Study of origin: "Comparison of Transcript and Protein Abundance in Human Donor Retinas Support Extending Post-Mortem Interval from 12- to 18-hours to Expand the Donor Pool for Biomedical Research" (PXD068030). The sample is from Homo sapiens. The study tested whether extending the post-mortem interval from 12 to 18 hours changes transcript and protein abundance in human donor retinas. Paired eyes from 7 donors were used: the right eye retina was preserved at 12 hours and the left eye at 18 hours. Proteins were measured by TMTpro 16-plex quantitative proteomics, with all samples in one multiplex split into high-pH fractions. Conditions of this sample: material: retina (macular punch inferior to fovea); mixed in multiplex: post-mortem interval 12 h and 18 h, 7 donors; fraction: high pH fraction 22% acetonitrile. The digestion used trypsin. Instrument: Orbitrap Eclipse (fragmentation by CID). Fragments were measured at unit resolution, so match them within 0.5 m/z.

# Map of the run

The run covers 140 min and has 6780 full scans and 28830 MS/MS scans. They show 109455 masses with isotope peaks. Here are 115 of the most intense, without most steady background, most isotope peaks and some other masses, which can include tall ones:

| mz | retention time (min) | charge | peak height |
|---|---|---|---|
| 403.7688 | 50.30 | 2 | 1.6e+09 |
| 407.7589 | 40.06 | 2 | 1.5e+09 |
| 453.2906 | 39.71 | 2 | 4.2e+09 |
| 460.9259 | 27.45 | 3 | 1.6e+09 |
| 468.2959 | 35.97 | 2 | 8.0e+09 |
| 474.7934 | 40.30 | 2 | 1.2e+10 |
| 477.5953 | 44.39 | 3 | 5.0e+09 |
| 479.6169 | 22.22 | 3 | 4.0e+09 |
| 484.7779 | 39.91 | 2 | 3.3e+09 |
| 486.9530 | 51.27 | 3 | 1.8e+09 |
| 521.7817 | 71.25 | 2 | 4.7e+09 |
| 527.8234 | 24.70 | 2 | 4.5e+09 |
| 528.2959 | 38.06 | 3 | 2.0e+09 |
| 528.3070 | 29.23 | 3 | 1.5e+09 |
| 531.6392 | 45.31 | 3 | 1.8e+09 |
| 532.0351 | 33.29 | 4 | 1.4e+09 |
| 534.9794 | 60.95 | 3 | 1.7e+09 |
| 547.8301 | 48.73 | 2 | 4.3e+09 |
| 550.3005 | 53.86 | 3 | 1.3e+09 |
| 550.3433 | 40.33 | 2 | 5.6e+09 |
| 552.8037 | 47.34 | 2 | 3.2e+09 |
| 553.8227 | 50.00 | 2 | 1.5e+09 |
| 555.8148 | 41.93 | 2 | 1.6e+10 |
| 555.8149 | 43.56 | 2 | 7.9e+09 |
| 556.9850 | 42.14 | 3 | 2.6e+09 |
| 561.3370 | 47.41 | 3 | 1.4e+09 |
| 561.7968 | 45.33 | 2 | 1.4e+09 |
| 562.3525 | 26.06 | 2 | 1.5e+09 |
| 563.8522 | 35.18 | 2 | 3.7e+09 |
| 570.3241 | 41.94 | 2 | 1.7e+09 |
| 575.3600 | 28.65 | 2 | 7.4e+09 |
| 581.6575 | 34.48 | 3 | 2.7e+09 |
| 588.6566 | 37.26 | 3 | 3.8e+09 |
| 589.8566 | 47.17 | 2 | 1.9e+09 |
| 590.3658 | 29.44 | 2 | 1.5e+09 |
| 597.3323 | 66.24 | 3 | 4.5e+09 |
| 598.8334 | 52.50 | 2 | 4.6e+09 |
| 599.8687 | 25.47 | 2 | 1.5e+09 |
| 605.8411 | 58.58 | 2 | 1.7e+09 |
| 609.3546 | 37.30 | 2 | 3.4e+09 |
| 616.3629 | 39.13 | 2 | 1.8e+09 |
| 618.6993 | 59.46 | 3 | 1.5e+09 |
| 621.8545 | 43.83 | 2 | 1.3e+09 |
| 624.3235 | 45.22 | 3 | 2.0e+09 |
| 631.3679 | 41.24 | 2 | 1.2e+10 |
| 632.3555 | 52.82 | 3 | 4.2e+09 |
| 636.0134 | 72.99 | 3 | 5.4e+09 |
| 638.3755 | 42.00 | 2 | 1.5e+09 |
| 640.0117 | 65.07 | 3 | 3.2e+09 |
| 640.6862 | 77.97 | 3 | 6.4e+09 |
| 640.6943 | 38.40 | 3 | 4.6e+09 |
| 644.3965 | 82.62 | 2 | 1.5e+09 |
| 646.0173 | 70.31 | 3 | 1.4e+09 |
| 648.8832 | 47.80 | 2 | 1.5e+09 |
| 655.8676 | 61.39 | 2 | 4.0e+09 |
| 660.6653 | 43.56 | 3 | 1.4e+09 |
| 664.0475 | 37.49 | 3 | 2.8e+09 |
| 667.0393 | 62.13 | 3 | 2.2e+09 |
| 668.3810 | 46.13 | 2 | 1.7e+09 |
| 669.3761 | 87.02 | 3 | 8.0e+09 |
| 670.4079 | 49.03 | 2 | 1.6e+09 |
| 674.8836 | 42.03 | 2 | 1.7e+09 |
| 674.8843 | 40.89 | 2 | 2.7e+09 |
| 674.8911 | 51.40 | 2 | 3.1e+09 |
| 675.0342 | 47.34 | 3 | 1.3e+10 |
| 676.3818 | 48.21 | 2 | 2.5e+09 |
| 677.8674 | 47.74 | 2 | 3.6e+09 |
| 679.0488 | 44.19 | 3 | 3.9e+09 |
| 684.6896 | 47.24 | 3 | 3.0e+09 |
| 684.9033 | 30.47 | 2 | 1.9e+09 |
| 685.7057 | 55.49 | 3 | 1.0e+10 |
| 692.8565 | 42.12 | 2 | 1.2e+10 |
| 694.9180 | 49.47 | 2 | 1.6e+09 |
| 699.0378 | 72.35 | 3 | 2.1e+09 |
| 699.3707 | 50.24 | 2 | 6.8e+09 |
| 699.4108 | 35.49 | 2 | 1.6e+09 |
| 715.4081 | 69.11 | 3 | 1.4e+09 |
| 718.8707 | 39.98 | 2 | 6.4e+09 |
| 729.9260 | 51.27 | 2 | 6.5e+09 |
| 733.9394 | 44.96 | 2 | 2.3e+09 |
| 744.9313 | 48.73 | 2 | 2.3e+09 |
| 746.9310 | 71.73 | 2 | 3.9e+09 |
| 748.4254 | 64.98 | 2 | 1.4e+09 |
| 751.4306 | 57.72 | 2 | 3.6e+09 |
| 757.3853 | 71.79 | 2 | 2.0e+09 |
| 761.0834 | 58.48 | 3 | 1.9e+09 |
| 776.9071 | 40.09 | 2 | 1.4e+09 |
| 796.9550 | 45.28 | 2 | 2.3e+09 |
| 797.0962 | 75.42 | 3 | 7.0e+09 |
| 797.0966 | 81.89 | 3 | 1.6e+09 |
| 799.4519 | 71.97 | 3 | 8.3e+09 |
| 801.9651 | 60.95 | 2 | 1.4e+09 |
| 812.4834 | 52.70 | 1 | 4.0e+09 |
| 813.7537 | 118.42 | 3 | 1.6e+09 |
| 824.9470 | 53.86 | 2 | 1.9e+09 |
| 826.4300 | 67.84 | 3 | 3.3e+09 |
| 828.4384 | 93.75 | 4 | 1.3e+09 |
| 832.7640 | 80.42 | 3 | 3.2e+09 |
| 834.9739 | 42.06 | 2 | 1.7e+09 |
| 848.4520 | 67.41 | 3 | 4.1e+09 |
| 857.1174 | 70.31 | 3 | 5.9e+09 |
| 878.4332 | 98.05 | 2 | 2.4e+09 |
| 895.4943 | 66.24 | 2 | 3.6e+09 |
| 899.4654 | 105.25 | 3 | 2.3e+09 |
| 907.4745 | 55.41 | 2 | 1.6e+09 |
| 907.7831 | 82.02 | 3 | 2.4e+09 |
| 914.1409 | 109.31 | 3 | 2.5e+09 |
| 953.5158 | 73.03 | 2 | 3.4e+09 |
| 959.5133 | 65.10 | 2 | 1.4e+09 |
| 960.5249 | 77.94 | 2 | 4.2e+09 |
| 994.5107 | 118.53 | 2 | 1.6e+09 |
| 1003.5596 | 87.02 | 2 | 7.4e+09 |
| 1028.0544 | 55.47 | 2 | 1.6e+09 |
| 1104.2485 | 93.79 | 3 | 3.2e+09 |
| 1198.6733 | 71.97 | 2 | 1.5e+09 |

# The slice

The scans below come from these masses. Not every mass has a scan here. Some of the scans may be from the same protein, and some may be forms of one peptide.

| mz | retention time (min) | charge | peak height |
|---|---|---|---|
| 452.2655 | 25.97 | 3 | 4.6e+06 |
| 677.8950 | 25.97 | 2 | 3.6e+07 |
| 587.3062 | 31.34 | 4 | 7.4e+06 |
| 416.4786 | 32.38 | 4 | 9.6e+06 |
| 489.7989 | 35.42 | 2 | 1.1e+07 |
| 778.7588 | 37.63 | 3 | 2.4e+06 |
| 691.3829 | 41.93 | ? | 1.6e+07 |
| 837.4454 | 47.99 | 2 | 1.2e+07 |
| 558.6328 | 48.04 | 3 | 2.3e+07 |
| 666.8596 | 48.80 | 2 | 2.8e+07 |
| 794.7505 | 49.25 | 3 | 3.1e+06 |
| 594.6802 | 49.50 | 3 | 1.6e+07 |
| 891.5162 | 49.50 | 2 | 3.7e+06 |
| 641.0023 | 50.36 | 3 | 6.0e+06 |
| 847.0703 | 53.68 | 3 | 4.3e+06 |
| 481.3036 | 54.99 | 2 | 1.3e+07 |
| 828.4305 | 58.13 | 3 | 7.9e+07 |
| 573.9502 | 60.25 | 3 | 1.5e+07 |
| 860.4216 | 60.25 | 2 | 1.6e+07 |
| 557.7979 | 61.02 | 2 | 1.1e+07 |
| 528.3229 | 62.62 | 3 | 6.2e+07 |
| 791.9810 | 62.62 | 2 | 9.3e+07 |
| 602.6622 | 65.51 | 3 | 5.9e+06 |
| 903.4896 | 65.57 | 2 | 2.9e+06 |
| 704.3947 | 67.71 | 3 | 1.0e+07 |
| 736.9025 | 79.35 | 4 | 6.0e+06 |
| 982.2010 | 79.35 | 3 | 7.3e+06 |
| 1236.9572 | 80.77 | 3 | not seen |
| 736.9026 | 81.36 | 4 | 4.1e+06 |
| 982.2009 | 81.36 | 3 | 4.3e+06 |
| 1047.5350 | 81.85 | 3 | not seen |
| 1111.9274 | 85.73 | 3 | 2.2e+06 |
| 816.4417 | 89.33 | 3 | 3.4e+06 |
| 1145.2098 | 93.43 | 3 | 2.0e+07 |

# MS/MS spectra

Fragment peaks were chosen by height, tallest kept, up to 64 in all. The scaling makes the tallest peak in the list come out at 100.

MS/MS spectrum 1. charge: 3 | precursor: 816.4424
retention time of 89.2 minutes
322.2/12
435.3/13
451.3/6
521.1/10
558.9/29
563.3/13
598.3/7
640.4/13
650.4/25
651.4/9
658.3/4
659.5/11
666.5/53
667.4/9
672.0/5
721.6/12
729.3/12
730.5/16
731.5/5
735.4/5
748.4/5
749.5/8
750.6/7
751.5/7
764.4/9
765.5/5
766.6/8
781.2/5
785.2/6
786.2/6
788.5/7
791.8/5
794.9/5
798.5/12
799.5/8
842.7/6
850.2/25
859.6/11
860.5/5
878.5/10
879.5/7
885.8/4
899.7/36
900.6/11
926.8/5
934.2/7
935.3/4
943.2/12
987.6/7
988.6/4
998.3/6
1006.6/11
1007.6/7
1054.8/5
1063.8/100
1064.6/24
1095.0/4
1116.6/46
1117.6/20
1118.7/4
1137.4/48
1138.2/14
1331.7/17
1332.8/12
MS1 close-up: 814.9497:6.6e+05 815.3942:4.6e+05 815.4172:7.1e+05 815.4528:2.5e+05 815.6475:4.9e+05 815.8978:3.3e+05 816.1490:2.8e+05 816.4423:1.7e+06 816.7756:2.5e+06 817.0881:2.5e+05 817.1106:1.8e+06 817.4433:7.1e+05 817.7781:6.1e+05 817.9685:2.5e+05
Candidate peptides:
  (tmtpro)-QLLAEQEPEVQEVSQLFR, probability 99%
Fragment annotation:
mz,ion
322.2,y2+
435.3,y3+
563.3,y4+
650.4,y5+
749.5,y6+
878.5,y7+
1006.6,y8+
1331.7,y11+
666.5,y11++
794.9,y13++
659.5,b3+
730.5,b4+
987.6,b6+
1116.6,b7+
558.9,b7++
672.0,b9++
721.6,b10++
850.2,b12++
899.7,b13++
943.2,b14++
1063.8,b16++
1137.4,b17++
934.2,b14-H2O++
859.6,b5+ or y14++
651.4,y5+ isotope
879.5,y7+ isotope
1007.6,y8+ isotope
1117.6,b7+ isotope
1332.8,y11+ isotope

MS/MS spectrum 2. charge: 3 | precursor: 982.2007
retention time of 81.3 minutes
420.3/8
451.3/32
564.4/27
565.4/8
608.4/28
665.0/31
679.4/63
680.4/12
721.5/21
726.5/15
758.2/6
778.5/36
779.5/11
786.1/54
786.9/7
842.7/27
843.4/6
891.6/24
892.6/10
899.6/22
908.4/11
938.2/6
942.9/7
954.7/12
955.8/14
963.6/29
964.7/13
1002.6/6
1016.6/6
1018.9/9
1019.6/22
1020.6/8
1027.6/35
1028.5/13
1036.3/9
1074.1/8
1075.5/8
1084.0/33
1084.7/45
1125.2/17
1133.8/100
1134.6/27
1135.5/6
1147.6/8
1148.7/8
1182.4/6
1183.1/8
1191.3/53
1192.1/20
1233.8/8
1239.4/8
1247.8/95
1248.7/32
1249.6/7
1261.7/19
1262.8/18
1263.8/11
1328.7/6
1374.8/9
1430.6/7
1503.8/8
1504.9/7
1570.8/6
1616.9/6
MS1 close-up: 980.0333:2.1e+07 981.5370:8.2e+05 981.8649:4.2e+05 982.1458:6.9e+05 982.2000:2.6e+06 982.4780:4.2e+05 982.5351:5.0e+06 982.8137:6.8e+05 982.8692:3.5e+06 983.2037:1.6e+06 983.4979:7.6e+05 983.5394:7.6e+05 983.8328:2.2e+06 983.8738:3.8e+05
Candidate peptides:
  (tmtpro)-N(deam)GGHETDAQILELNQQLVDLK(tmtpro), probability 95%
Fragment annotation:
mz,ion
451.3,y1+
564.4,y2+
679.4,y3+
778.5,y4+
891.6,y5+
1019.6,y6+
1147.6,y7+
1261.7,y8+
1374.8,y9+
1503.8,y10+
1616.9,y11+
420.3,b1+
1016.6,b7+
608.4,b9++
1328.7,b10+
665.0,b10++
721.5,b11++
1570.8,b12+
786.1,b12++
899.6,b14++
963.6,b15++
1027.6,b16++
1084.0,b17++
1133.8,b18++
1191.3,b19++
1247.8,b20++
1002.6,y6-NH3+
954.7,b15-H2O++
842.7,b13++ or y20+++
565.4,y2+ isotope
680.4,y3+ isotope
779.5,y4+ isotope
892.6,y5+ isotope
1020.6,y6+ isotope
1262.8,y8+ isotope
1504.9,y10+ isotope

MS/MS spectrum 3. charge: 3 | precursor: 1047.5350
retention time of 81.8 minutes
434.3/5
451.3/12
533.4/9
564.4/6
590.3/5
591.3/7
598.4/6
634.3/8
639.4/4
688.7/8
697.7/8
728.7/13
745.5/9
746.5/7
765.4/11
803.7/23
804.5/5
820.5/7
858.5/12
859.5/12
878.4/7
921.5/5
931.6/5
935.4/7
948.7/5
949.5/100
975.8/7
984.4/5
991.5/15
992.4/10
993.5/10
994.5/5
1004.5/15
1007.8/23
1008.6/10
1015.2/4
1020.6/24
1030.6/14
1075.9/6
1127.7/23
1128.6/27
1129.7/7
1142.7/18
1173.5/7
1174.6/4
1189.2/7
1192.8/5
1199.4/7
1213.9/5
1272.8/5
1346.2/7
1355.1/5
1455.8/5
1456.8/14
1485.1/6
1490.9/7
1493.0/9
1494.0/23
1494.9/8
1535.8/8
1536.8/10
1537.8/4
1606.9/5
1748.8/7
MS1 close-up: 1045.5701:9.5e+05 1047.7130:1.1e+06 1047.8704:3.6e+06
Candidate peptides:
  (tmtpro)-EESDIISLSQEPDEHPGDIFFK(tmtpro), probability 99%
Fragment annotation:
mz,ion
451.3,y1+
598.4,y2+
745.5,y3+
858.5,y4+
1030.6,y6+
1127.7,y7+
564.4,y7++
697.7,y9++
803.7,y11++
765.4,b4+
878.4,b5+
991.5,b6+
1535.8,b11+
1007.8,b15++
1173.5,b8-H2O+
992.4,b6+ isotope
1174.6,b8-H2O+ isotope
1536.8,b11+ isotope

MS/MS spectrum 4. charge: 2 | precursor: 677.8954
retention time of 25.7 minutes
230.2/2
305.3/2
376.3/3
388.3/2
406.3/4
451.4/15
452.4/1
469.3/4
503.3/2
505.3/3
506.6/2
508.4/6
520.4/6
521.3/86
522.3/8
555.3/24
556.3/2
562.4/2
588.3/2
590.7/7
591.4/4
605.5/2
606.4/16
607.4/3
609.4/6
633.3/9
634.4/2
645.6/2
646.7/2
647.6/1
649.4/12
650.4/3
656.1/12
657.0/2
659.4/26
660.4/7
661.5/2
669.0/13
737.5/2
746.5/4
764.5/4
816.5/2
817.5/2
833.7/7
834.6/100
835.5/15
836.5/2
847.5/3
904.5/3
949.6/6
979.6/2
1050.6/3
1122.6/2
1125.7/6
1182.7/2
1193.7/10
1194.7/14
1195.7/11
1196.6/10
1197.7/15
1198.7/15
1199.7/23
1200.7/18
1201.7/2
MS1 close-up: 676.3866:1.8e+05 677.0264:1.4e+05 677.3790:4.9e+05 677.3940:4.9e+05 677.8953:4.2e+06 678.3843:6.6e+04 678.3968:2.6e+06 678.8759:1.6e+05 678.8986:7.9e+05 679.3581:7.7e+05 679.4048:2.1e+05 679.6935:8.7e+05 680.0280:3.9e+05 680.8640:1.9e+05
Candidate peptides:
  (tmtpro)-TDPQTGK(tmtpro), probability 99%
Fragment annotation:
mz,ion
451.4,y1+
508.4,y2+
609.4,y3+
834.6,y5+
949.6,y6+
406.3,b1+
521.3,b2+
746.5,b4+
847.5,b5+
904.5,b6+
591.4,y3-H2O+
816.5,y5-H2O+
503.3,b2-H2O+
669.0,prec-H2O++
452.4,y1+ isotope
522.3,b2+ isotope
835.5,y5+ isotope

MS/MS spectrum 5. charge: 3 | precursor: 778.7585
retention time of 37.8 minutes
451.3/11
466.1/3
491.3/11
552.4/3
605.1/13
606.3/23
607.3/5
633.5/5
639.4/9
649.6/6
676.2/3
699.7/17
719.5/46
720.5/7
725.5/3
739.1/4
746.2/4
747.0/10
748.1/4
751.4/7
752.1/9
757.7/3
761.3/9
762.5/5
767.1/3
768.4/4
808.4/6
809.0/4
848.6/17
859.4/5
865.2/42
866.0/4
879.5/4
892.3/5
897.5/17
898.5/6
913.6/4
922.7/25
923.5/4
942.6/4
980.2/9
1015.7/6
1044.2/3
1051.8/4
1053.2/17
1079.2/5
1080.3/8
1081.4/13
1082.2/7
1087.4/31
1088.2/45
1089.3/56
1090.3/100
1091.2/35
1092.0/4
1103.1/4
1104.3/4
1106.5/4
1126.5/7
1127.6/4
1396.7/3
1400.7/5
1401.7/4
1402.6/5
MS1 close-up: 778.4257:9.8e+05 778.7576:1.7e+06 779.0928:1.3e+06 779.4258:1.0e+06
Candidate peptides:
  (tmtpro)-ADDLGK(tmtpro)GGN(deam)EESTK(tmtpro), probability 95%
Fragment annotation:
mz,ion
451.3,y1+
552.4,y2+
639.4,y3+
768.4,y4+
897.5,y5+
1126.5,y8+
808.4,y10++
865.2,y11++
922.7,y12++
980.2,y13++
491.3,b2+
606.3,b3+
605.1,b6++
633.5,b7++
719.5,b9++
848.6,b11++
942.6,b13++
879.5,y5-H2O+
607.3,b3+ isotope
898.5,y5+ isotope
1127.6,y8+ isotope

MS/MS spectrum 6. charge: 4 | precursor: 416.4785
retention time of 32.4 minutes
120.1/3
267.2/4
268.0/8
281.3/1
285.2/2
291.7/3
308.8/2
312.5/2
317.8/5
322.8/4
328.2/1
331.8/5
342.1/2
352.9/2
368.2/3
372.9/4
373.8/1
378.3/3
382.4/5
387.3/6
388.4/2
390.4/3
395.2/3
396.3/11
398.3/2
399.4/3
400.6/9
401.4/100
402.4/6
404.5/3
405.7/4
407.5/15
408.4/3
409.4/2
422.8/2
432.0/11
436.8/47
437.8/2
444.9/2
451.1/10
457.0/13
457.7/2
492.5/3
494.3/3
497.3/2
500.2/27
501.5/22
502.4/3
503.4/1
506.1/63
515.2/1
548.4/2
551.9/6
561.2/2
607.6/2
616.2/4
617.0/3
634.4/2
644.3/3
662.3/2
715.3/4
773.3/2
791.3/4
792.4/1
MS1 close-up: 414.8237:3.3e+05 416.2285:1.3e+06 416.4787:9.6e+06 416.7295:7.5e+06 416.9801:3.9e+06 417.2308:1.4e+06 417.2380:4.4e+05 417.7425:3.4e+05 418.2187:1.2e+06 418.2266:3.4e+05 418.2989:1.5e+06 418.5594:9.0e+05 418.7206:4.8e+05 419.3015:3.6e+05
Candidate peptides:
  FFHETEAPRPK(tmtpro), probability 99%
Fragment annotation:
mz,ion
451.1,y1+
401.4,y4++
436.8,y5++
501.5,y6++
551.9,y7++
616.2,y8++
457.0,y9+++
506.1,y10+++
432.0,b3+
662.3,b5+
791.3,b6+
396.3,b6++
500.2,y10-H2O+++ or y10-NH3+++
792.4,b6+ isotope

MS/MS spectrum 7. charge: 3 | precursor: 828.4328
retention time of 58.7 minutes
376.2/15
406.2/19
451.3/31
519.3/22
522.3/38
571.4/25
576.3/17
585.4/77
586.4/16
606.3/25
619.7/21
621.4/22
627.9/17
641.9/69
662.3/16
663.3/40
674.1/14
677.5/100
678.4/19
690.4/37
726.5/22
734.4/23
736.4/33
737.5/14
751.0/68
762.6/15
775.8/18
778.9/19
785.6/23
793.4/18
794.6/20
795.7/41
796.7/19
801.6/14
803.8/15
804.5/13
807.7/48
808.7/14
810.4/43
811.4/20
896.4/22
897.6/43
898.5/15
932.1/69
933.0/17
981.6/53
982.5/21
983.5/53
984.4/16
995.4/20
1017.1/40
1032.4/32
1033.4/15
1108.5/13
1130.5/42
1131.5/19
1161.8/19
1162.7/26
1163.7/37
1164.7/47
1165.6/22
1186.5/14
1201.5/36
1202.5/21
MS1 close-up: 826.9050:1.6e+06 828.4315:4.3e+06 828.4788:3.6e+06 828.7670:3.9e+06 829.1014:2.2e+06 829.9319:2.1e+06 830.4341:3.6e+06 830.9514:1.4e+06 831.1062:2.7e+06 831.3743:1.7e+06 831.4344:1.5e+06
Candidate peptides:
  (tmtpro)-AAAGDLGGDHLAFSC(cam)DVAK(tmtpro), probability 99%
Fragment annotation:
mz,ion
451.3,y1+
522.3,y2+
621.4,y3+
736.4,y4+
896.4,y5+
983.5,y6+
1130.5,y7+
1201.5,y8+
726.5,y10++
897.6,y14++
376.2,b1+
690.4,b5+
1032.4,b9+
585.4,b10++
641.9,b11++
677.5,b12++
751.0,b13++
794.6,b14++
932.1,b16++
981.6,b17++
1017.1,b18++
576.3,b10-H2O++
737.5,y4+ isotope
984.4,y6+ isotope
1033.4,b9+ isotope
1131.5,y7+ isotope
1202.5,y8+ isotope

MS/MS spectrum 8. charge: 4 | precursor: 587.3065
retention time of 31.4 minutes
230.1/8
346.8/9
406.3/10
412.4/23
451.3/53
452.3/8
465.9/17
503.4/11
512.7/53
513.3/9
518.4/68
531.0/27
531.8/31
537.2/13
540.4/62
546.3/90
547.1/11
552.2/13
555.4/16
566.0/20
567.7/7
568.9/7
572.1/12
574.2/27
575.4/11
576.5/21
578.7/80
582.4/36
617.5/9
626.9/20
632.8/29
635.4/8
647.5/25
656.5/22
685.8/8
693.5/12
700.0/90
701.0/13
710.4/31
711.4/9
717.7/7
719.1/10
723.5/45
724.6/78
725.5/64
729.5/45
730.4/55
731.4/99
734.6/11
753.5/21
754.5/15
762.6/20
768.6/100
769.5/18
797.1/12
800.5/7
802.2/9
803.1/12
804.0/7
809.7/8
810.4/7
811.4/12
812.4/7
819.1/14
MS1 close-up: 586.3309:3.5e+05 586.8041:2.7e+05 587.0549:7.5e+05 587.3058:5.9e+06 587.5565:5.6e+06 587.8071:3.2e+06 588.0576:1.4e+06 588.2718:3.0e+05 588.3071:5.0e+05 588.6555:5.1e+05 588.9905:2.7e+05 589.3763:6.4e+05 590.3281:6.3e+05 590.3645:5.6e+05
Candidate peptides:
  (tmtpro)-SSTSRPDAYEHTQMK(tmtpro), probability 98%
Fragment annotation:
mz,ion
451.3,y1+
582.4,y2+
710.4,y3+
811.4,y4+
656.5,y8++
762.6,y10++
412.4,b5++
518.4,b7++
635.4,b9++
700.0,b10++
768.6,b11++
512.7,b11+++
819.1,b12++
546.3,b12+++
452.3,y1+ isotope
711.4,y3+ isotope
812.4,y4+ isotope

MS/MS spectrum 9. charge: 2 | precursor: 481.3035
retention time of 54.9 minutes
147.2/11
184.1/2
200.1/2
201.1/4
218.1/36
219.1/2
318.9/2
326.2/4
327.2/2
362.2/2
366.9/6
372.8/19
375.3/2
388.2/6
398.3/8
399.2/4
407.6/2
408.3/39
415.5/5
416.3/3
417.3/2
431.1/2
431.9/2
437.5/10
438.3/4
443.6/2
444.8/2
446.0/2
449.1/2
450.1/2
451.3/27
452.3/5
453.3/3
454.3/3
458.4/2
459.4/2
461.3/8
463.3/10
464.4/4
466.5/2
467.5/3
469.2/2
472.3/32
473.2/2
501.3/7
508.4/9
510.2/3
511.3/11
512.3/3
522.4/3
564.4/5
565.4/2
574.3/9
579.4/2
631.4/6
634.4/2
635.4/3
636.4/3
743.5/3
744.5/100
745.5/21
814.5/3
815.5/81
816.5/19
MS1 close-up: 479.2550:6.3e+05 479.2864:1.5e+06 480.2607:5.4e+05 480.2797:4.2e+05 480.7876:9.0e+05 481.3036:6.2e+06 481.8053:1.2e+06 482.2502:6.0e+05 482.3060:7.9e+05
Candidate peptides:
  (tmtpro)-GVIGIAQ, probability 99%
Fragment annotation:
mz,ion
147.2,y1+
218.1,y2+
388.2,y4+
501.3,y5+
461.3,b2+
574.3,b3+
631.4,b4+
744.5,b5+
815.5,b6+
200.1,y2-H2O+
201.1,y2-NH3+
472.3,prec-H2O++
745.5,b5+ isotope
816.5,b6+ isotope

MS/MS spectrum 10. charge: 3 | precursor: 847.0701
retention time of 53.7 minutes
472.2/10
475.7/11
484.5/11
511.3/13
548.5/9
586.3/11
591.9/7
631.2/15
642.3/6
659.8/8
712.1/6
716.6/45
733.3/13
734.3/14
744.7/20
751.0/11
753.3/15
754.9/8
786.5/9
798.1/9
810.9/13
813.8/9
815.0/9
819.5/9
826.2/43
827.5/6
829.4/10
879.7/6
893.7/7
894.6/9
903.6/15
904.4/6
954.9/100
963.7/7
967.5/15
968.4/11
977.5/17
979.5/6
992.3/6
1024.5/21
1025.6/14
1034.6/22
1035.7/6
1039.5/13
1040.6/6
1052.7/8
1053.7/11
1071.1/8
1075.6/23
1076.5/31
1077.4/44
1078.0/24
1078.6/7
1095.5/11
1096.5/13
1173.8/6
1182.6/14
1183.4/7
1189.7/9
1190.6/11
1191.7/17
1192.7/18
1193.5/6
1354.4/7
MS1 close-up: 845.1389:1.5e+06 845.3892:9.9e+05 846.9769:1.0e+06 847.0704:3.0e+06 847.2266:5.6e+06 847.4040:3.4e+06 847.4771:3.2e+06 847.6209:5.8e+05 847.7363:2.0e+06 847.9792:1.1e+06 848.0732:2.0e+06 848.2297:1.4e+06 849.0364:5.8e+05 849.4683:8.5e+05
Candidate peptides:
  (tmtpro)-EFGDNTAGC(cam)TSAGPHFNPLSR, probability 99%
Fragment annotation:
mz,ion
472.2,y4+
586.3,y5+
733.3,y6+
967.5,y8+
1024.5,y9+
1095.5,y10+
548.5,y10++
1182.6,y11+
591.9,y11++
642.3,y12++
751.0,y14++
786.5,y15++
893.7,y17++
1053.7,y20++
753.3,b4+
1039.5,b7+
1096.5,b8+
977.5,b16++
1034.6,b17++
826.2,b14-H2O++
1025.6,y9+ isotope
1040.6,b7+ isotope

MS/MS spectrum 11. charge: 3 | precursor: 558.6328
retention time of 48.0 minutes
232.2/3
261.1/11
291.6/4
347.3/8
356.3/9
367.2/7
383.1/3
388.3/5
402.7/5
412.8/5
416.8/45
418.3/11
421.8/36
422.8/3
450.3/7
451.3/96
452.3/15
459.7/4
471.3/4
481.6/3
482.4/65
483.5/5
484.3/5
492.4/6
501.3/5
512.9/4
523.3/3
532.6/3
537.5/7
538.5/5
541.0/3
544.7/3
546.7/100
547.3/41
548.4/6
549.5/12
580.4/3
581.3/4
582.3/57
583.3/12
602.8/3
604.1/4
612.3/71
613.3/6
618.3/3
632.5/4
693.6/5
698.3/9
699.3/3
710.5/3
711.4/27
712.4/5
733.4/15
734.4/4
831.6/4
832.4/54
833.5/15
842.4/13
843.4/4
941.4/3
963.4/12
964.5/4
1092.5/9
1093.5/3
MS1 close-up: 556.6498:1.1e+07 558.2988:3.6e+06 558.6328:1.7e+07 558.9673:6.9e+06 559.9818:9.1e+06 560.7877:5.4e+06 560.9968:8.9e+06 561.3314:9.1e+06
Candidate peptides:
  (tmtpro)-AQNDVMEMK(tmtpro), probability 99%
Fragment annotation:
mz,ion
451.3,y1+
582.3,y2+
291.6,y2++
711.4,y3+
356.3,y3++
842.4,y4+
421.8,y4++
941.4,y5+
471.3,y5++
618.3,b3+
733.4,b4+
367.2,b4++
832.4,b5+
416.8,b5++
963.4,b6+
482.4,b6++
1092.5,b7+
546.7,b7++
612.3,b8++
452.3,y1+ isotope
583.3,y2+ isotope
712.4,y3+ isotope
734.4,b4+ isotope
833.5,b5+ isotope
843.4,y4+ isotope
964.5,b6+ isotope
1093.5,b7+ isotope

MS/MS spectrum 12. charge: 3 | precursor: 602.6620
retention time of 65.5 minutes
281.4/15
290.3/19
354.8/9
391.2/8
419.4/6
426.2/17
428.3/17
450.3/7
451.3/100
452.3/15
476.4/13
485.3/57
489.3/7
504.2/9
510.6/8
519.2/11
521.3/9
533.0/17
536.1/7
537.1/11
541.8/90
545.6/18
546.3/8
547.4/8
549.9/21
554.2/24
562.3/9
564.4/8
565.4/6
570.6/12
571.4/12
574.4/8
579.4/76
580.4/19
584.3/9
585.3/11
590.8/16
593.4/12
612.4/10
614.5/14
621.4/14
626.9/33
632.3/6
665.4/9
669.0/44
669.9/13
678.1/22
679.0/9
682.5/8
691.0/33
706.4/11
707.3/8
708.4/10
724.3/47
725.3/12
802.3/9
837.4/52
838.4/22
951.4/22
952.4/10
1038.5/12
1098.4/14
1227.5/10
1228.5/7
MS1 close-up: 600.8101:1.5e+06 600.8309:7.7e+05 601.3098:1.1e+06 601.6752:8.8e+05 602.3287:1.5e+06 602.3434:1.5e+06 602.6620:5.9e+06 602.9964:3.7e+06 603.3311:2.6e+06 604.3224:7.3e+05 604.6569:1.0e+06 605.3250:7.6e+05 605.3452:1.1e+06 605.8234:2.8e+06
Candidate peptides:
  GDGPVQGIINFEQK(tmtpro), probability 99%
Fragment annotation:
mz,ion
451.3,y1+
579.4,y2+
290.3,y2++
708.4,y3+
354.8,y3++
428.3,y4++
485.3,y5++
541.8,y6++
626.9,y8++
691.0,y9++
426.2,b5+
554.2,b6+
724.3,b8+
837.4,b9+
951.4,b10+
476.4,b10++
1098.4,b11+
549.9,b11++
1227.5,b12+
614.5,b12++
562.3,y2-NH3+
537.1,b6-NH3+
452.3,y1+ isotope
580.4,y2+ isotope
725.3,b8+ isotope
838.4,b9+ isotope
1228.5,b12+ isotope

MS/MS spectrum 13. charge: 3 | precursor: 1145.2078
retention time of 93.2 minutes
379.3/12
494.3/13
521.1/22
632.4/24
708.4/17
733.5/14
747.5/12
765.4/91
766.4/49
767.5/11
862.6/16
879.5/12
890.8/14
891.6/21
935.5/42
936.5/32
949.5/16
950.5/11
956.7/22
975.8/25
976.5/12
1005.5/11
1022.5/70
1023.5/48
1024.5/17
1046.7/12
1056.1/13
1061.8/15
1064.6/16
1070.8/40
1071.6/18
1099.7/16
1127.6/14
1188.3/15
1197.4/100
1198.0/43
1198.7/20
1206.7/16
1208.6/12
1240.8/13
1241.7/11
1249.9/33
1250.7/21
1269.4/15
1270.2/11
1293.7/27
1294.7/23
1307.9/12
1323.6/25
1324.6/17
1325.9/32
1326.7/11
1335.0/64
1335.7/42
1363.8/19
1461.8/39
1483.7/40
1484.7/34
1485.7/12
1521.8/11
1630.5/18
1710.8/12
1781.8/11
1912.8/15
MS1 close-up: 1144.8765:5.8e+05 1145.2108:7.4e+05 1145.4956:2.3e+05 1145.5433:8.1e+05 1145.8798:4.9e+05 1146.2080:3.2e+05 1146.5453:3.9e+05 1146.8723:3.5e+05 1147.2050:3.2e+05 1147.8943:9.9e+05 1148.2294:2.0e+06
Candidate peptides: unknown

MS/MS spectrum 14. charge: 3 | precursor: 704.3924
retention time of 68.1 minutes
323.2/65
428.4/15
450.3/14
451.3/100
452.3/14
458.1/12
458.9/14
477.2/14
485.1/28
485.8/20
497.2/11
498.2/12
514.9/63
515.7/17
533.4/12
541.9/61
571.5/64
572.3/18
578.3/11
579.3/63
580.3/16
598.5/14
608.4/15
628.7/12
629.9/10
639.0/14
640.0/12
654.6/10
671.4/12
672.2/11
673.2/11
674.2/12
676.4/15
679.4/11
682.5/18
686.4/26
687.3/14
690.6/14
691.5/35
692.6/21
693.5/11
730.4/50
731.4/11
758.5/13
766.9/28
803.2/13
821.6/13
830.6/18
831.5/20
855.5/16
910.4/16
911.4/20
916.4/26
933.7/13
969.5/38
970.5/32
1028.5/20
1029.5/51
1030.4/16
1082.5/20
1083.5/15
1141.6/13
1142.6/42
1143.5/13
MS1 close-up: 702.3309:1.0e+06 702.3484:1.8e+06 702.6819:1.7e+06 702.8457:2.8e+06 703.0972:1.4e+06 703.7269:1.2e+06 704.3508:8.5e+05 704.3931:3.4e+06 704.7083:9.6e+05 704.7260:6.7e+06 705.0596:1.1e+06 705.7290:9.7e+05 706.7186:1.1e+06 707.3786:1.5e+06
Against scan 12, this peptide measures about 305.19 Da heavier. Recurring here: scan 12's y1+, y2+, y4++ and y6++. Shifted by that mass, divided by the ion's charge: scan 12's b8+ to 1029.5, b9+ to 1142.6, b12++ to 766.9.
Candidate peptides:
  (tmtpro)-GDGPVQ(deam)GIINFEQK(tmtpro), probability 65%
  (tmtpro)-GDGPVQGIIN(deam)FEQK(tmtpro), probability 30%
The peaks do not settle the modification site.
Fragment annotation under the best match:
mz,ion
451.3,y1+
579.3,y2+
855.5,y4+
428.4,y4++
969.5,y5+
1082.5,y6+
541.9,y6++
598.5,y7++
691.5,y9++
477.2,b2+
730.4,b5+
916.4,b7+
458.9,b7++
1029.5,b8+
1142.6,b9+
571.5,b9++
766.9,b12++
452.3,y1+ isotope
580.3,y2+ isotope
731.4,b5+ isotope
1030.4,b8+ isotope
1083.5,y6+ isotope
1143.5,b9+ isotope

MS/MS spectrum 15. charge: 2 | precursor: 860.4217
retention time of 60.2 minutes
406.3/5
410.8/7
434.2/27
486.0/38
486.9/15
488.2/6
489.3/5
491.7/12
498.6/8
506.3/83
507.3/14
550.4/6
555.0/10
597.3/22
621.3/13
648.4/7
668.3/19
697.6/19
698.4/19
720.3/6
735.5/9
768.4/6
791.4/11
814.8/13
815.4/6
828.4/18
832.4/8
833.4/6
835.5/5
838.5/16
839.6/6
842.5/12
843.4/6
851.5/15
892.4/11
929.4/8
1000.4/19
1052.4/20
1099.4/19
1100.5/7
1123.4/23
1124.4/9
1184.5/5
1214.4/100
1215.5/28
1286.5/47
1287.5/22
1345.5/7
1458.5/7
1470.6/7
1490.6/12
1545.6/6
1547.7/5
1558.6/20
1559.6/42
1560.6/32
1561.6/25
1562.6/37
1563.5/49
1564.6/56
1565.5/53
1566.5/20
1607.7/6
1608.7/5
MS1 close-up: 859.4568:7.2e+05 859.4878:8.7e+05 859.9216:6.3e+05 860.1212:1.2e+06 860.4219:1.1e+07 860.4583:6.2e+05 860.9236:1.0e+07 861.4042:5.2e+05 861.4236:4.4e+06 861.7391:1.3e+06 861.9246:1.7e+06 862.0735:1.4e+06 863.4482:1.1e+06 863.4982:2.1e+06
Candidate peptides:
  (tmtpro)-EYAC(cam)TAVDMISR, probability 99%
Fragment annotation:
mz,ion
506.3,y4+
621.3,y5+
720.3,y6+
791.4,y7+
892.4,y8+
1052.4,y9+
1123.4,y10+
1286.5,y11+
434.2,b1+
597.3,b2+
668.3,b3+
828.4,b4+
929.4,b5+
1000.4,b6+
1099.4,b7+
1214.4,b8+
1345.5,b9+
1458.5,b10+
1545.6,b11+
488.2,y4-H2O+
406.3,a1+
851.5,prec-H2O++
507.3,y4+ isotope
1100.5,b7+ isotope
1124.4,y10+ isotope
1215.5,b8+ isotope
1287.5,y11+ isotope

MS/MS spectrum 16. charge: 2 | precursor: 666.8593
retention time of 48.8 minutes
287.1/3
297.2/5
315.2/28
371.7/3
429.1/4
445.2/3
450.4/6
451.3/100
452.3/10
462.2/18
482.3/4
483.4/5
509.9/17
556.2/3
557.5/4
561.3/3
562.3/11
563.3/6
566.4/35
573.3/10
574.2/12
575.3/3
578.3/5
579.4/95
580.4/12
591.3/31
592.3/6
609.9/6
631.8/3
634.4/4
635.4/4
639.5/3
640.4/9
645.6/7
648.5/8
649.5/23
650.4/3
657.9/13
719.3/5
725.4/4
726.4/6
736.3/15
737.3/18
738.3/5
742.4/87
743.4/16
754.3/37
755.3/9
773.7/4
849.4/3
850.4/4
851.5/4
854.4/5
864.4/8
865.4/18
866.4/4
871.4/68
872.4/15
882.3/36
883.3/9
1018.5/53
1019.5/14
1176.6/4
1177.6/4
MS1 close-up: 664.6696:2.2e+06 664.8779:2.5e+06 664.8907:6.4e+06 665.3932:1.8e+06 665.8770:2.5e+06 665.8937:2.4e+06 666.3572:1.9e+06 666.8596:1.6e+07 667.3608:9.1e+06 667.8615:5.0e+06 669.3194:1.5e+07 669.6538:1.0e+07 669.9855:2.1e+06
Candidate peptides:
  NSLFEYQK(tmtpro), probability 99%
Fragment annotation:
mz,ion
451.3,y1+
579.4,y2+
742.4,y3+
871.4,y4+
1018.5,y5+
509.9,y5++
566.4,y6++
609.9,y7++
315.2,b3+
462.2,b4+
591.3,b5+
754.3,b6+
882.3,b7+
561.3,y2-H2O+
562.3,y2-NH3+
725.4,y3-NH3+
297.2,b3-H2O+
445.2,b4-NH3+
573.3,b5-H2O+
574.2,b5-NH3+
736.3,b6-H2O+
737.3,b6-NH3+
864.4,b7-H2O+
865.4,b7-NH3+
287.1,a3+
726.4,a6+
657.9,prec-H2O++
452.3,y1+ isotope
575.3,b5-NH3+ isotope
580.4,y2+ isotope
592.3,b5+ isotope
738.3,b6-NH3+ isotope
743.4,y3+ isotope
755.3,b6+ isotope
866.4,b7-NH3+ isotope
872.4,y4+ isotope
883.3,b7+ isotope
1019.5,y5+ isotope

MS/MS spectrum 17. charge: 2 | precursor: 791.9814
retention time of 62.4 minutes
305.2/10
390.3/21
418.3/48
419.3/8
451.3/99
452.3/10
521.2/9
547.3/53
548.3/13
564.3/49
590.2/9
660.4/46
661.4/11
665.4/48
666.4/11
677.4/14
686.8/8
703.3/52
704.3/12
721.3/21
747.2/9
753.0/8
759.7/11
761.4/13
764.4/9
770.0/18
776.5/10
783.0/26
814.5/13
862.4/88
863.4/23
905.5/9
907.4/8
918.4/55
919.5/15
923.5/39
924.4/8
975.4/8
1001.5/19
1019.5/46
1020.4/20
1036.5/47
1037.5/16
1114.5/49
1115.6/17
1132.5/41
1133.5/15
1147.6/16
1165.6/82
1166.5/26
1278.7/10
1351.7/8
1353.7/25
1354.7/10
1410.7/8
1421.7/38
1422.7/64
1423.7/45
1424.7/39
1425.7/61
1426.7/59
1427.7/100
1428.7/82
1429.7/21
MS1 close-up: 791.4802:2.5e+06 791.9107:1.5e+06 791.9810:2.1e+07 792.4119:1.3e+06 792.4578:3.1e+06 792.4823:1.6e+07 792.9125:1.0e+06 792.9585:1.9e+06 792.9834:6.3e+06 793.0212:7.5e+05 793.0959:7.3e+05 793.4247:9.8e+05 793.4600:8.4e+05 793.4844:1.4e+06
Candidate peptides:
  (tmtpro)-IELEETIK(tmtpro), probability 99%
Fragment annotation:
mz,ion
451.3,y1+
564.3,y2+
665.4,y3+
923.5,y5+
1036.5,y6+
1165.6,y7+
418.3,b1+
547.3,b2+
660.4,b3+
918.4,b5+
1019.5,b6+
1132.5,b7+
905.5,y5-H2O+
1147.6,y7-H2O+
1001.5,b6-H2O+
1114.5,b7-H2O+
390.3,a1+
761.4,a4+
783.0,prec-H2O++
419.3,b1+ isotope
452.3,y1+ isotope
548.3,b2+ isotope
661.4,b3+ isotope
666.4,y3+ isotope
919.5,b5+ isotope
924.4,y5+ isotope
1020.4,b6+ isotope
1037.5,y6+ isotope
1115.6,b7-H2O+ isotope
1133.5,b7+ isotope
1166.5,y7+ isotope

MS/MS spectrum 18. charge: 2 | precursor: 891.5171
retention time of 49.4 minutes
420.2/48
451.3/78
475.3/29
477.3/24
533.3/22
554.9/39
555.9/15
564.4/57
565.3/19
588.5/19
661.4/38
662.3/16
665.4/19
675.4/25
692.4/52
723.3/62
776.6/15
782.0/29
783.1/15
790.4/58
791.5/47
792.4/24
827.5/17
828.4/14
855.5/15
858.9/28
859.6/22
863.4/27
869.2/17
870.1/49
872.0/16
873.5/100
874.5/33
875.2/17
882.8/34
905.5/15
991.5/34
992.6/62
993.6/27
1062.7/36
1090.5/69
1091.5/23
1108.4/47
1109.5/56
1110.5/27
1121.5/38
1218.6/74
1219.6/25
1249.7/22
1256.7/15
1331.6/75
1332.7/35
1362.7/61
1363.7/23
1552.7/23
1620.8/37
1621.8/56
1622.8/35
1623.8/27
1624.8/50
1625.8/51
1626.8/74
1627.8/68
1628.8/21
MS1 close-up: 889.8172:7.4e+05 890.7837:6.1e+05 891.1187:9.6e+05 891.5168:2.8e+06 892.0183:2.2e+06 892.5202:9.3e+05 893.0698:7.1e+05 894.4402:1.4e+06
Candidate peptides:
  (tmtpro)-DLQESNVQLK(tmtpro), probability 99%
Fragment annotation:
mz,ion
451.3,y1+
564.4,y2+
692.4,y3+
905.5,y5+
992.6,y6+
1121.5,y7+
1249.7,y8+
1362.7,y9+
420.2,b1+
533.3,b2+
661.4,b3+
790.4,b4+
991.5,b6+
1090.5,b7+
1218.6,b8+
1331.6,b9+
675.4,y3-NH3+
882.8,prec-H2O++
565.3,y2+ isotope
662.3,b3+ isotope
993.6,y6+ isotope
1091.5,b7+ isotope
1219.6,b8+ isotope
1332.7,b9+ isotope
1363.7,y9+ isotope

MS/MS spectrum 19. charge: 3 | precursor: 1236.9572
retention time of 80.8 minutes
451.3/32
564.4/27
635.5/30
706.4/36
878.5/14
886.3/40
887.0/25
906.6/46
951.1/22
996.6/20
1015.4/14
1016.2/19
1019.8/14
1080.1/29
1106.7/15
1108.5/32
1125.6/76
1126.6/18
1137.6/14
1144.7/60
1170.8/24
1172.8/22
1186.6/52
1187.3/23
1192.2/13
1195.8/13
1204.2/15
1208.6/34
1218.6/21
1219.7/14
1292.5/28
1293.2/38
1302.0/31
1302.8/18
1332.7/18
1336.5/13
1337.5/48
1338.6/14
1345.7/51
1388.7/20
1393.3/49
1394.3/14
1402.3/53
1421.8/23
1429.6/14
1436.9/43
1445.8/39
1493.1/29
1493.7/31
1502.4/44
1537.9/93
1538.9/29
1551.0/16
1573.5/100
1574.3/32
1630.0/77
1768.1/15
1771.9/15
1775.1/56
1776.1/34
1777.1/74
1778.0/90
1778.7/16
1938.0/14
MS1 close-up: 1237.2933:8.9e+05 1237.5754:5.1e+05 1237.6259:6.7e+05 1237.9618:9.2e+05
Candidate peptides:
  (tmtpro)-GLSASYLEPDRYDEEEEGEESISLAAIK(tmtpro), probability 99%
Fragment annotation:
mz,ion
451.3,y1+
564.4,y2+
635.5,y3+
706.4,y4+
906.6,y6+
1019.8,y7+
1106.7,y8+
1421.8,y11+
1551.0,y12+
1938.0,y15+
1108.5,y17++
1186.6,y18++
1292.5,y20++
996.6,b7+
1125.6,b8+
1337.5,b10+
1493.7,b11+
1771.9,b13+
886.3,b13++
951.1,b14++
1015.4,b15++
1080.1,b16++
1144.7,b17++
1302.0,b20++
1345.7,b21++
1402.3,b22++
1445.8,b23++
1502.4,b24++
1537.9,b25++
1573.5,b26++
1630.0,b27++
1218.6,y9-NH3+
1336.5,b21-H2O++
1393.3,b22-H2O++
1126.6,b8+ isotope
1219.7,y9-NH3+ isotope
1338.6,b10+ isotope

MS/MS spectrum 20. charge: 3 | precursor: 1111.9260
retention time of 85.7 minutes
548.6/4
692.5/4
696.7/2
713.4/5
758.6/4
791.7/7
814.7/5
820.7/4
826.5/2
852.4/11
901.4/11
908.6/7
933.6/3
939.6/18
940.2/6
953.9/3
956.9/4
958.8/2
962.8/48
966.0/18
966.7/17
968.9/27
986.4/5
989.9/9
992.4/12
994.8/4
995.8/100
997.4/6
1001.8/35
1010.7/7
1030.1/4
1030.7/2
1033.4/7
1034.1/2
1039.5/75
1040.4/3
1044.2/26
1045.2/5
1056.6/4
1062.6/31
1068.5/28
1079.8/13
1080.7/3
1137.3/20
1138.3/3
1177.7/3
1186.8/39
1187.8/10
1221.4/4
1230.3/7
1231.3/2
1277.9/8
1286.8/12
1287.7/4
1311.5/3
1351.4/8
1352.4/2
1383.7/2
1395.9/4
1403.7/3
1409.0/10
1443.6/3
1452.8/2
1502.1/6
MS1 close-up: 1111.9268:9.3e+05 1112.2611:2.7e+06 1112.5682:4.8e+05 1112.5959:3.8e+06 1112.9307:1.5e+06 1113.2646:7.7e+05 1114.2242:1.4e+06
Candidate peptides:
  (tmtpro)-HVGDLGNVTADK(tmtpro)DGVADVSIEDSVISL, probability 99%
Fragment annotation:
mz,ion
1403.7,y14+
1311.5,y23++
713.4,b4+
826.5,b5+
1383.7,b11+
692.5,b11++
908.6,b12++
966.0,b13++
994.8,b14++
1044.2,b15++
1079.8,b16++
1137.3,b17++
1186.8,b18++
1230.3,b19++
1286.8,b20++
1351.4,b21++
901.4,b21+++
1409.0,b22++
939.6,b22+++
968.9,b23+++
1502.1,b24++
1001.8,b24+++
1039.5,b25+++
1277.9,b20-H2O++
962.8,y9+ or b23-H2O+++
1068.5,b26+++ or a8+

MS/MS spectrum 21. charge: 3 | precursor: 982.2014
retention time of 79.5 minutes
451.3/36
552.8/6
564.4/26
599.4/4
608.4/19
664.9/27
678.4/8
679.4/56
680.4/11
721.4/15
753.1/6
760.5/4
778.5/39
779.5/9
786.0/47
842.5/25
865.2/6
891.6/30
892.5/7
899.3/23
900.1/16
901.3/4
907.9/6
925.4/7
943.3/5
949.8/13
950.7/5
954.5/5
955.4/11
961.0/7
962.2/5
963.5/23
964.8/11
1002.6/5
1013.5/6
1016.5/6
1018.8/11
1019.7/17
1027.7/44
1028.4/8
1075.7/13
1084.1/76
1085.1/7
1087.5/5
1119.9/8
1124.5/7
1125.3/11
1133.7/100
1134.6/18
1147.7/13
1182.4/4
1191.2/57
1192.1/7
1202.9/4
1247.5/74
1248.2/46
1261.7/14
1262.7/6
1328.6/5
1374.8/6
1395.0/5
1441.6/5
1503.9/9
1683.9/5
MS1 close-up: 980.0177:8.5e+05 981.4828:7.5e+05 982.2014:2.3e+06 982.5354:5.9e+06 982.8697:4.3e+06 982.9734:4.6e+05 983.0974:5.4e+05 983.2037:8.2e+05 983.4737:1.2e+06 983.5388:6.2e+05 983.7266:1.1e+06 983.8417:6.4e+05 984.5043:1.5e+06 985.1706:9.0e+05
Same precursor as scan 2, but 2 min earlier. The peaks in common include scan 2's y3+, y4+, y5+, y6+, y7+, y8+, y9+ and y10+.
Candidate peptides:
  (tmtpro)-N(deam)GGHETDAQILELNQQLVDLK(tmtpro), probability 90%
Fragment annotation:
mz,ion
451.3,y1+
564.4,y2+
679.4,y3+
778.5,y4+
891.6,y5+
1019.7,y6+
1147.7,y7+
1261.7,y8+
1374.8,y9+
1503.9,y10+
1016.5,b7+
1087.5,b8+
608.4,b9++
1328.6,b10+
664.9,b10++
1441.6,b11+
721.4,b11++
786.0,b12++
1683.9,b13+
899.3,b14++
963.5,b15++
1027.7,b16++
1084.1,b17++
1133.7,b18++
1191.2,b19++
1247.5,b20++
760.5,y4-H2O+
1002.6,y6-NH3+
954.5,b15-H2O++
1124.5,b18-H2O++
842.5,b13++ or y20+++
1018.8,b16-H2O++ or b16-NH3++
680.4,y3+ isotope
779.5,y4+ isotope
892.5,y5+ isotope
1262.7,y8+ isotope

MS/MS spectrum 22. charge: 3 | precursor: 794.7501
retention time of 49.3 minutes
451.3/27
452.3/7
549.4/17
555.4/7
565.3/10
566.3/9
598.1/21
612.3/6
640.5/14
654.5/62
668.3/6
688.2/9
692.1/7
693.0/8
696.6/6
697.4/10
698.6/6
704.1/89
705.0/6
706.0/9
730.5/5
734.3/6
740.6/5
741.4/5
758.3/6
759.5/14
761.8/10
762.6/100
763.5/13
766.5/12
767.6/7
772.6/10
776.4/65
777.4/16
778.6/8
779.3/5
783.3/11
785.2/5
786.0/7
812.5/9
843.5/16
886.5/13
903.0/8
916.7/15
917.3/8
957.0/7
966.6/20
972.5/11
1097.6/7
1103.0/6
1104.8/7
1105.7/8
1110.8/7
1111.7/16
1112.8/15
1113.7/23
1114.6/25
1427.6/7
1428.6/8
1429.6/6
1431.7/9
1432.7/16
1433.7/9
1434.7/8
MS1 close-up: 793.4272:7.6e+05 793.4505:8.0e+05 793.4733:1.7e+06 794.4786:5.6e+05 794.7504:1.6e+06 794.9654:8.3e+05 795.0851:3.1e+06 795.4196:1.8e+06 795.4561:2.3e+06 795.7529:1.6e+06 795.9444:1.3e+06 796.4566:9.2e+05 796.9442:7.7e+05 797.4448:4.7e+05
Candidate peptides:
  (tmtpro)-GVVQVENENHC(cam)DFVK(tmtpro), probability 99%
Fragment annotation:
mz,ion
451.3,y1+
697.4,y3+
812.5,y4+
972.5,y5+
555.4,y6++
612.3,y7++
688.2,b4+
706.0,b10++
786.0,b11++
843.5,b12++
917.3,b13++
966.6,b14++
903.0,y12-H2O++
759.5,a5+
452.3,y1+ isotope
698.6,y3+ isotope

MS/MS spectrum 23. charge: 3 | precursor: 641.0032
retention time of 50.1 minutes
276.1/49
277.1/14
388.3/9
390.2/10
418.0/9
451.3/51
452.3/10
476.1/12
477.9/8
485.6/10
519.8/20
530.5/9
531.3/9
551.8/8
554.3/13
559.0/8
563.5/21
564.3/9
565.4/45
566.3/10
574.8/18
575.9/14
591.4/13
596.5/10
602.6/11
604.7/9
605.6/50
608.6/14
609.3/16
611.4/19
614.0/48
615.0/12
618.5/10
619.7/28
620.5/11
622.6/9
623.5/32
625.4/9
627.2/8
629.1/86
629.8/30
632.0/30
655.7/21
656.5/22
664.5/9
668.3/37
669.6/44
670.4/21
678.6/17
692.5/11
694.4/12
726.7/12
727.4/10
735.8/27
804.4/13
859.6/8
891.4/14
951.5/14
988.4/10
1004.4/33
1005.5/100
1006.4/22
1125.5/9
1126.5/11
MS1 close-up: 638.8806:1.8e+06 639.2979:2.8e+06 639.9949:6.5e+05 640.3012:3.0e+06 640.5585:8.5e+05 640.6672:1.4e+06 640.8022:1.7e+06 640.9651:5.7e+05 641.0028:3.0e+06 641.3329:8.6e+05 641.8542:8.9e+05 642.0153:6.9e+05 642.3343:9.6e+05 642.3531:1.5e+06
Candidate peptides:
  (tmtpro)-EEQLFSSQGC(cam)K(tmtpro), probability 90%
Fragment annotation:
mz,ion
451.3,y1+
611.4,y2+
668.3,y3+
559.0,y7++
804.4,b4+
951.5,b5+
519.8,b6++
1125.5,b7+
618.5,b8-H2O++
563.5,b7++ or b2+
452.3,y1+ isotope

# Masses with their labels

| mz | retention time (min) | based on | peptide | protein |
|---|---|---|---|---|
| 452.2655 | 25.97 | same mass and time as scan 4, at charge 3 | (tmtpro)-TDPQTGK(tmtpro) | GPD2 |
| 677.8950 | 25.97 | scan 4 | (tmtpro)-TDPQTGK(tmtpro) | GPD2 |
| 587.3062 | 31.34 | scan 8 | (tmtpro)-SSTSRPDAYEHTQMK(tmtpro) | BCAP29 |
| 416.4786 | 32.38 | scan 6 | FFHETEAPRPK(tmtpro) | NDUFA6 |
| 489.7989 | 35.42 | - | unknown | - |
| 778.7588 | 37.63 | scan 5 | (tmtpro)-ADDLGK(tmtpro)GGN(deam)EESTK(tmtpro) | SOD1 |
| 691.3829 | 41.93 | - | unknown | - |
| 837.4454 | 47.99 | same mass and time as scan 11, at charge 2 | (tmtpro)-AQNDVMEMK(tmtpro) | BCAP29 |
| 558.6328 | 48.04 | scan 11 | (tmtpro)-AQNDVMEMK(tmtpro) | BCAP29 |
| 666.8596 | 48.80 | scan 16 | NSLFEYQK(tmtpro) | FGA |
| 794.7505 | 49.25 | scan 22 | (tmtpro)-GVVQVENENHC(cam)DFVK(tmtpro) | SEPTIN8 (or a close relative) |
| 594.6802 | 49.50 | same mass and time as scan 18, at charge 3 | (tmtpro)-DLQESNVQLK(tmtpro) | SEPTIN8 |
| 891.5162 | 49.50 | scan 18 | (tmtpro)-DLQESNVQLK(tmtpro) | SEPTIN8 |
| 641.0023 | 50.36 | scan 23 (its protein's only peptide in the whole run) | (tmtpro)-EEQLFSSQGC(cam)K(tmtpro) | TOR3A (rests on one peptide) |
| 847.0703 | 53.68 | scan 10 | (tmtpro)-EFGDNTAGC(cam)TSAGPHFNPLSR | SOD1 |
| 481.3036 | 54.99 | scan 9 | (tmtpro)-GVIGIAQ | SOD1 |
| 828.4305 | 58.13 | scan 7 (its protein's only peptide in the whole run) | (tmtpro)-AAAGDLGGDHLAFSC(cam)DVAK(tmtpro) | CBR4 (rests on one peptide) |
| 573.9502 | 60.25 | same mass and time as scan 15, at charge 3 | (tmtpro)-EYAC(cam)TAVDMISR | GPD2 |
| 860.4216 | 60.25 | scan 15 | (tmtpro)-EYAC(cam)TAVDMISR | GPD2 |
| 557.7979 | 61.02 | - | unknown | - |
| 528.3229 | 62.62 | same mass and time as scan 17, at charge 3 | (tmtpro)-IELEETIK(tmtpro) | NDUFA6 |
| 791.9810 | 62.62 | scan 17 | (tmtpro)-IELEETIK(tmtpro) | NDUFA6 |
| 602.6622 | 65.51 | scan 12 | GDGPVQGIINFEQK(tmtpro) | SOD1 |
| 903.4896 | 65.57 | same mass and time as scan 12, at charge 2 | GDGPVQGIINFEQK(tmtpro) | SOD1 |
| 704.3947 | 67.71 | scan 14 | (tmtpro)-GDGPVQ(deam)GIINFEQK(tmtpro) (site uncertain) | SOD1 |
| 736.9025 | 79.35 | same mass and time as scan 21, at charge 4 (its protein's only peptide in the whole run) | (tmtpro)-N(deam)GGHETDAQILELNQQLVDLK(tmtpro) | MAPRE3 (rests on one peptide) |
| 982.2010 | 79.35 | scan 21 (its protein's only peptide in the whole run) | (tmtpro)-N(deam)GGHETDAQILELNQQLVDLK(tmtpro) | MAPRE3 (rests on one peptide) |
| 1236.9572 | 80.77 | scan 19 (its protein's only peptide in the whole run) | (tmtpro)-GLSASYLEPDRYDEEEEGEESISLAAIK(tmtpro) | LEO1 (rests on one peptide) |
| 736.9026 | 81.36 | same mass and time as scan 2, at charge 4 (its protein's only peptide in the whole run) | (tmtpro)-N(deam)GGHETDAQILELNQQLVDLK(tmtpro) | MAPRE3 (rests on one peptide) |
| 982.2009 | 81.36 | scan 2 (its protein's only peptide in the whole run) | (tmtpro)-N(deam)GGHETDAQILELNQQLVDLK(tmtpro) | MAPRE3 (rests on one peptide) |
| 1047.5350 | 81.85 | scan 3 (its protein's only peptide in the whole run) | (tmtpro)-EESDIISLSQEPDEHPGDIFFK(tmtpro) | FMN1 (rests on one peptide) |
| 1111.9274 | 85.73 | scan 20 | (tmtpro)-HVGDLGNVTADK(tmtpro)DGVADVSIEDSVISL | SOD1 |
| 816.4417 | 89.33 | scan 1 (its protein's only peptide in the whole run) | (tmtpro)-QLLAEQEPEVQEVSQLFR | RD3 (rests on one peptide) |
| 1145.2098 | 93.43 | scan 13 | unknown | - |

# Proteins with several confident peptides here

- Scans 4 and 15: 2 peptides of Glycerol-3-phosphate dehydrogenase, mitochondrial (GPD2, P43304). These scans cover residues 256-262 and 543-554 of its 727 residues.
- Scans 5, 9, 10, 12, 14 and 20: 5 peptides of Superoxide dismutase [Cu-Zn] (SOD1, P00441). These scans cover residues 11-24, 50-70, 81-107, 124-137 and 148-154 of its 154 residues.
- Scans 6 and 17: 2 peptides of NADH dehydrogenase [ubiquinone] 1 alpha subcomplex subunit 6 (NDUFA6, P56556). These scans cover residues 88-95 and 106-116 of its 128 residues.
- Scans 8 and 11: 2 peptides of B-cell receptor-associated protein 29 (BCAP29, Q9UHQ4). These scans cover residues 82-96 and 201-209 of its 241 residues.
- Scans 18 and 22: 2 peptides of Septin-8 (SEPTIN8, Q92599). These scans cover residues 89-98 and 261-275 of its 483 residues. 1 of the peptides could also come from a close relative.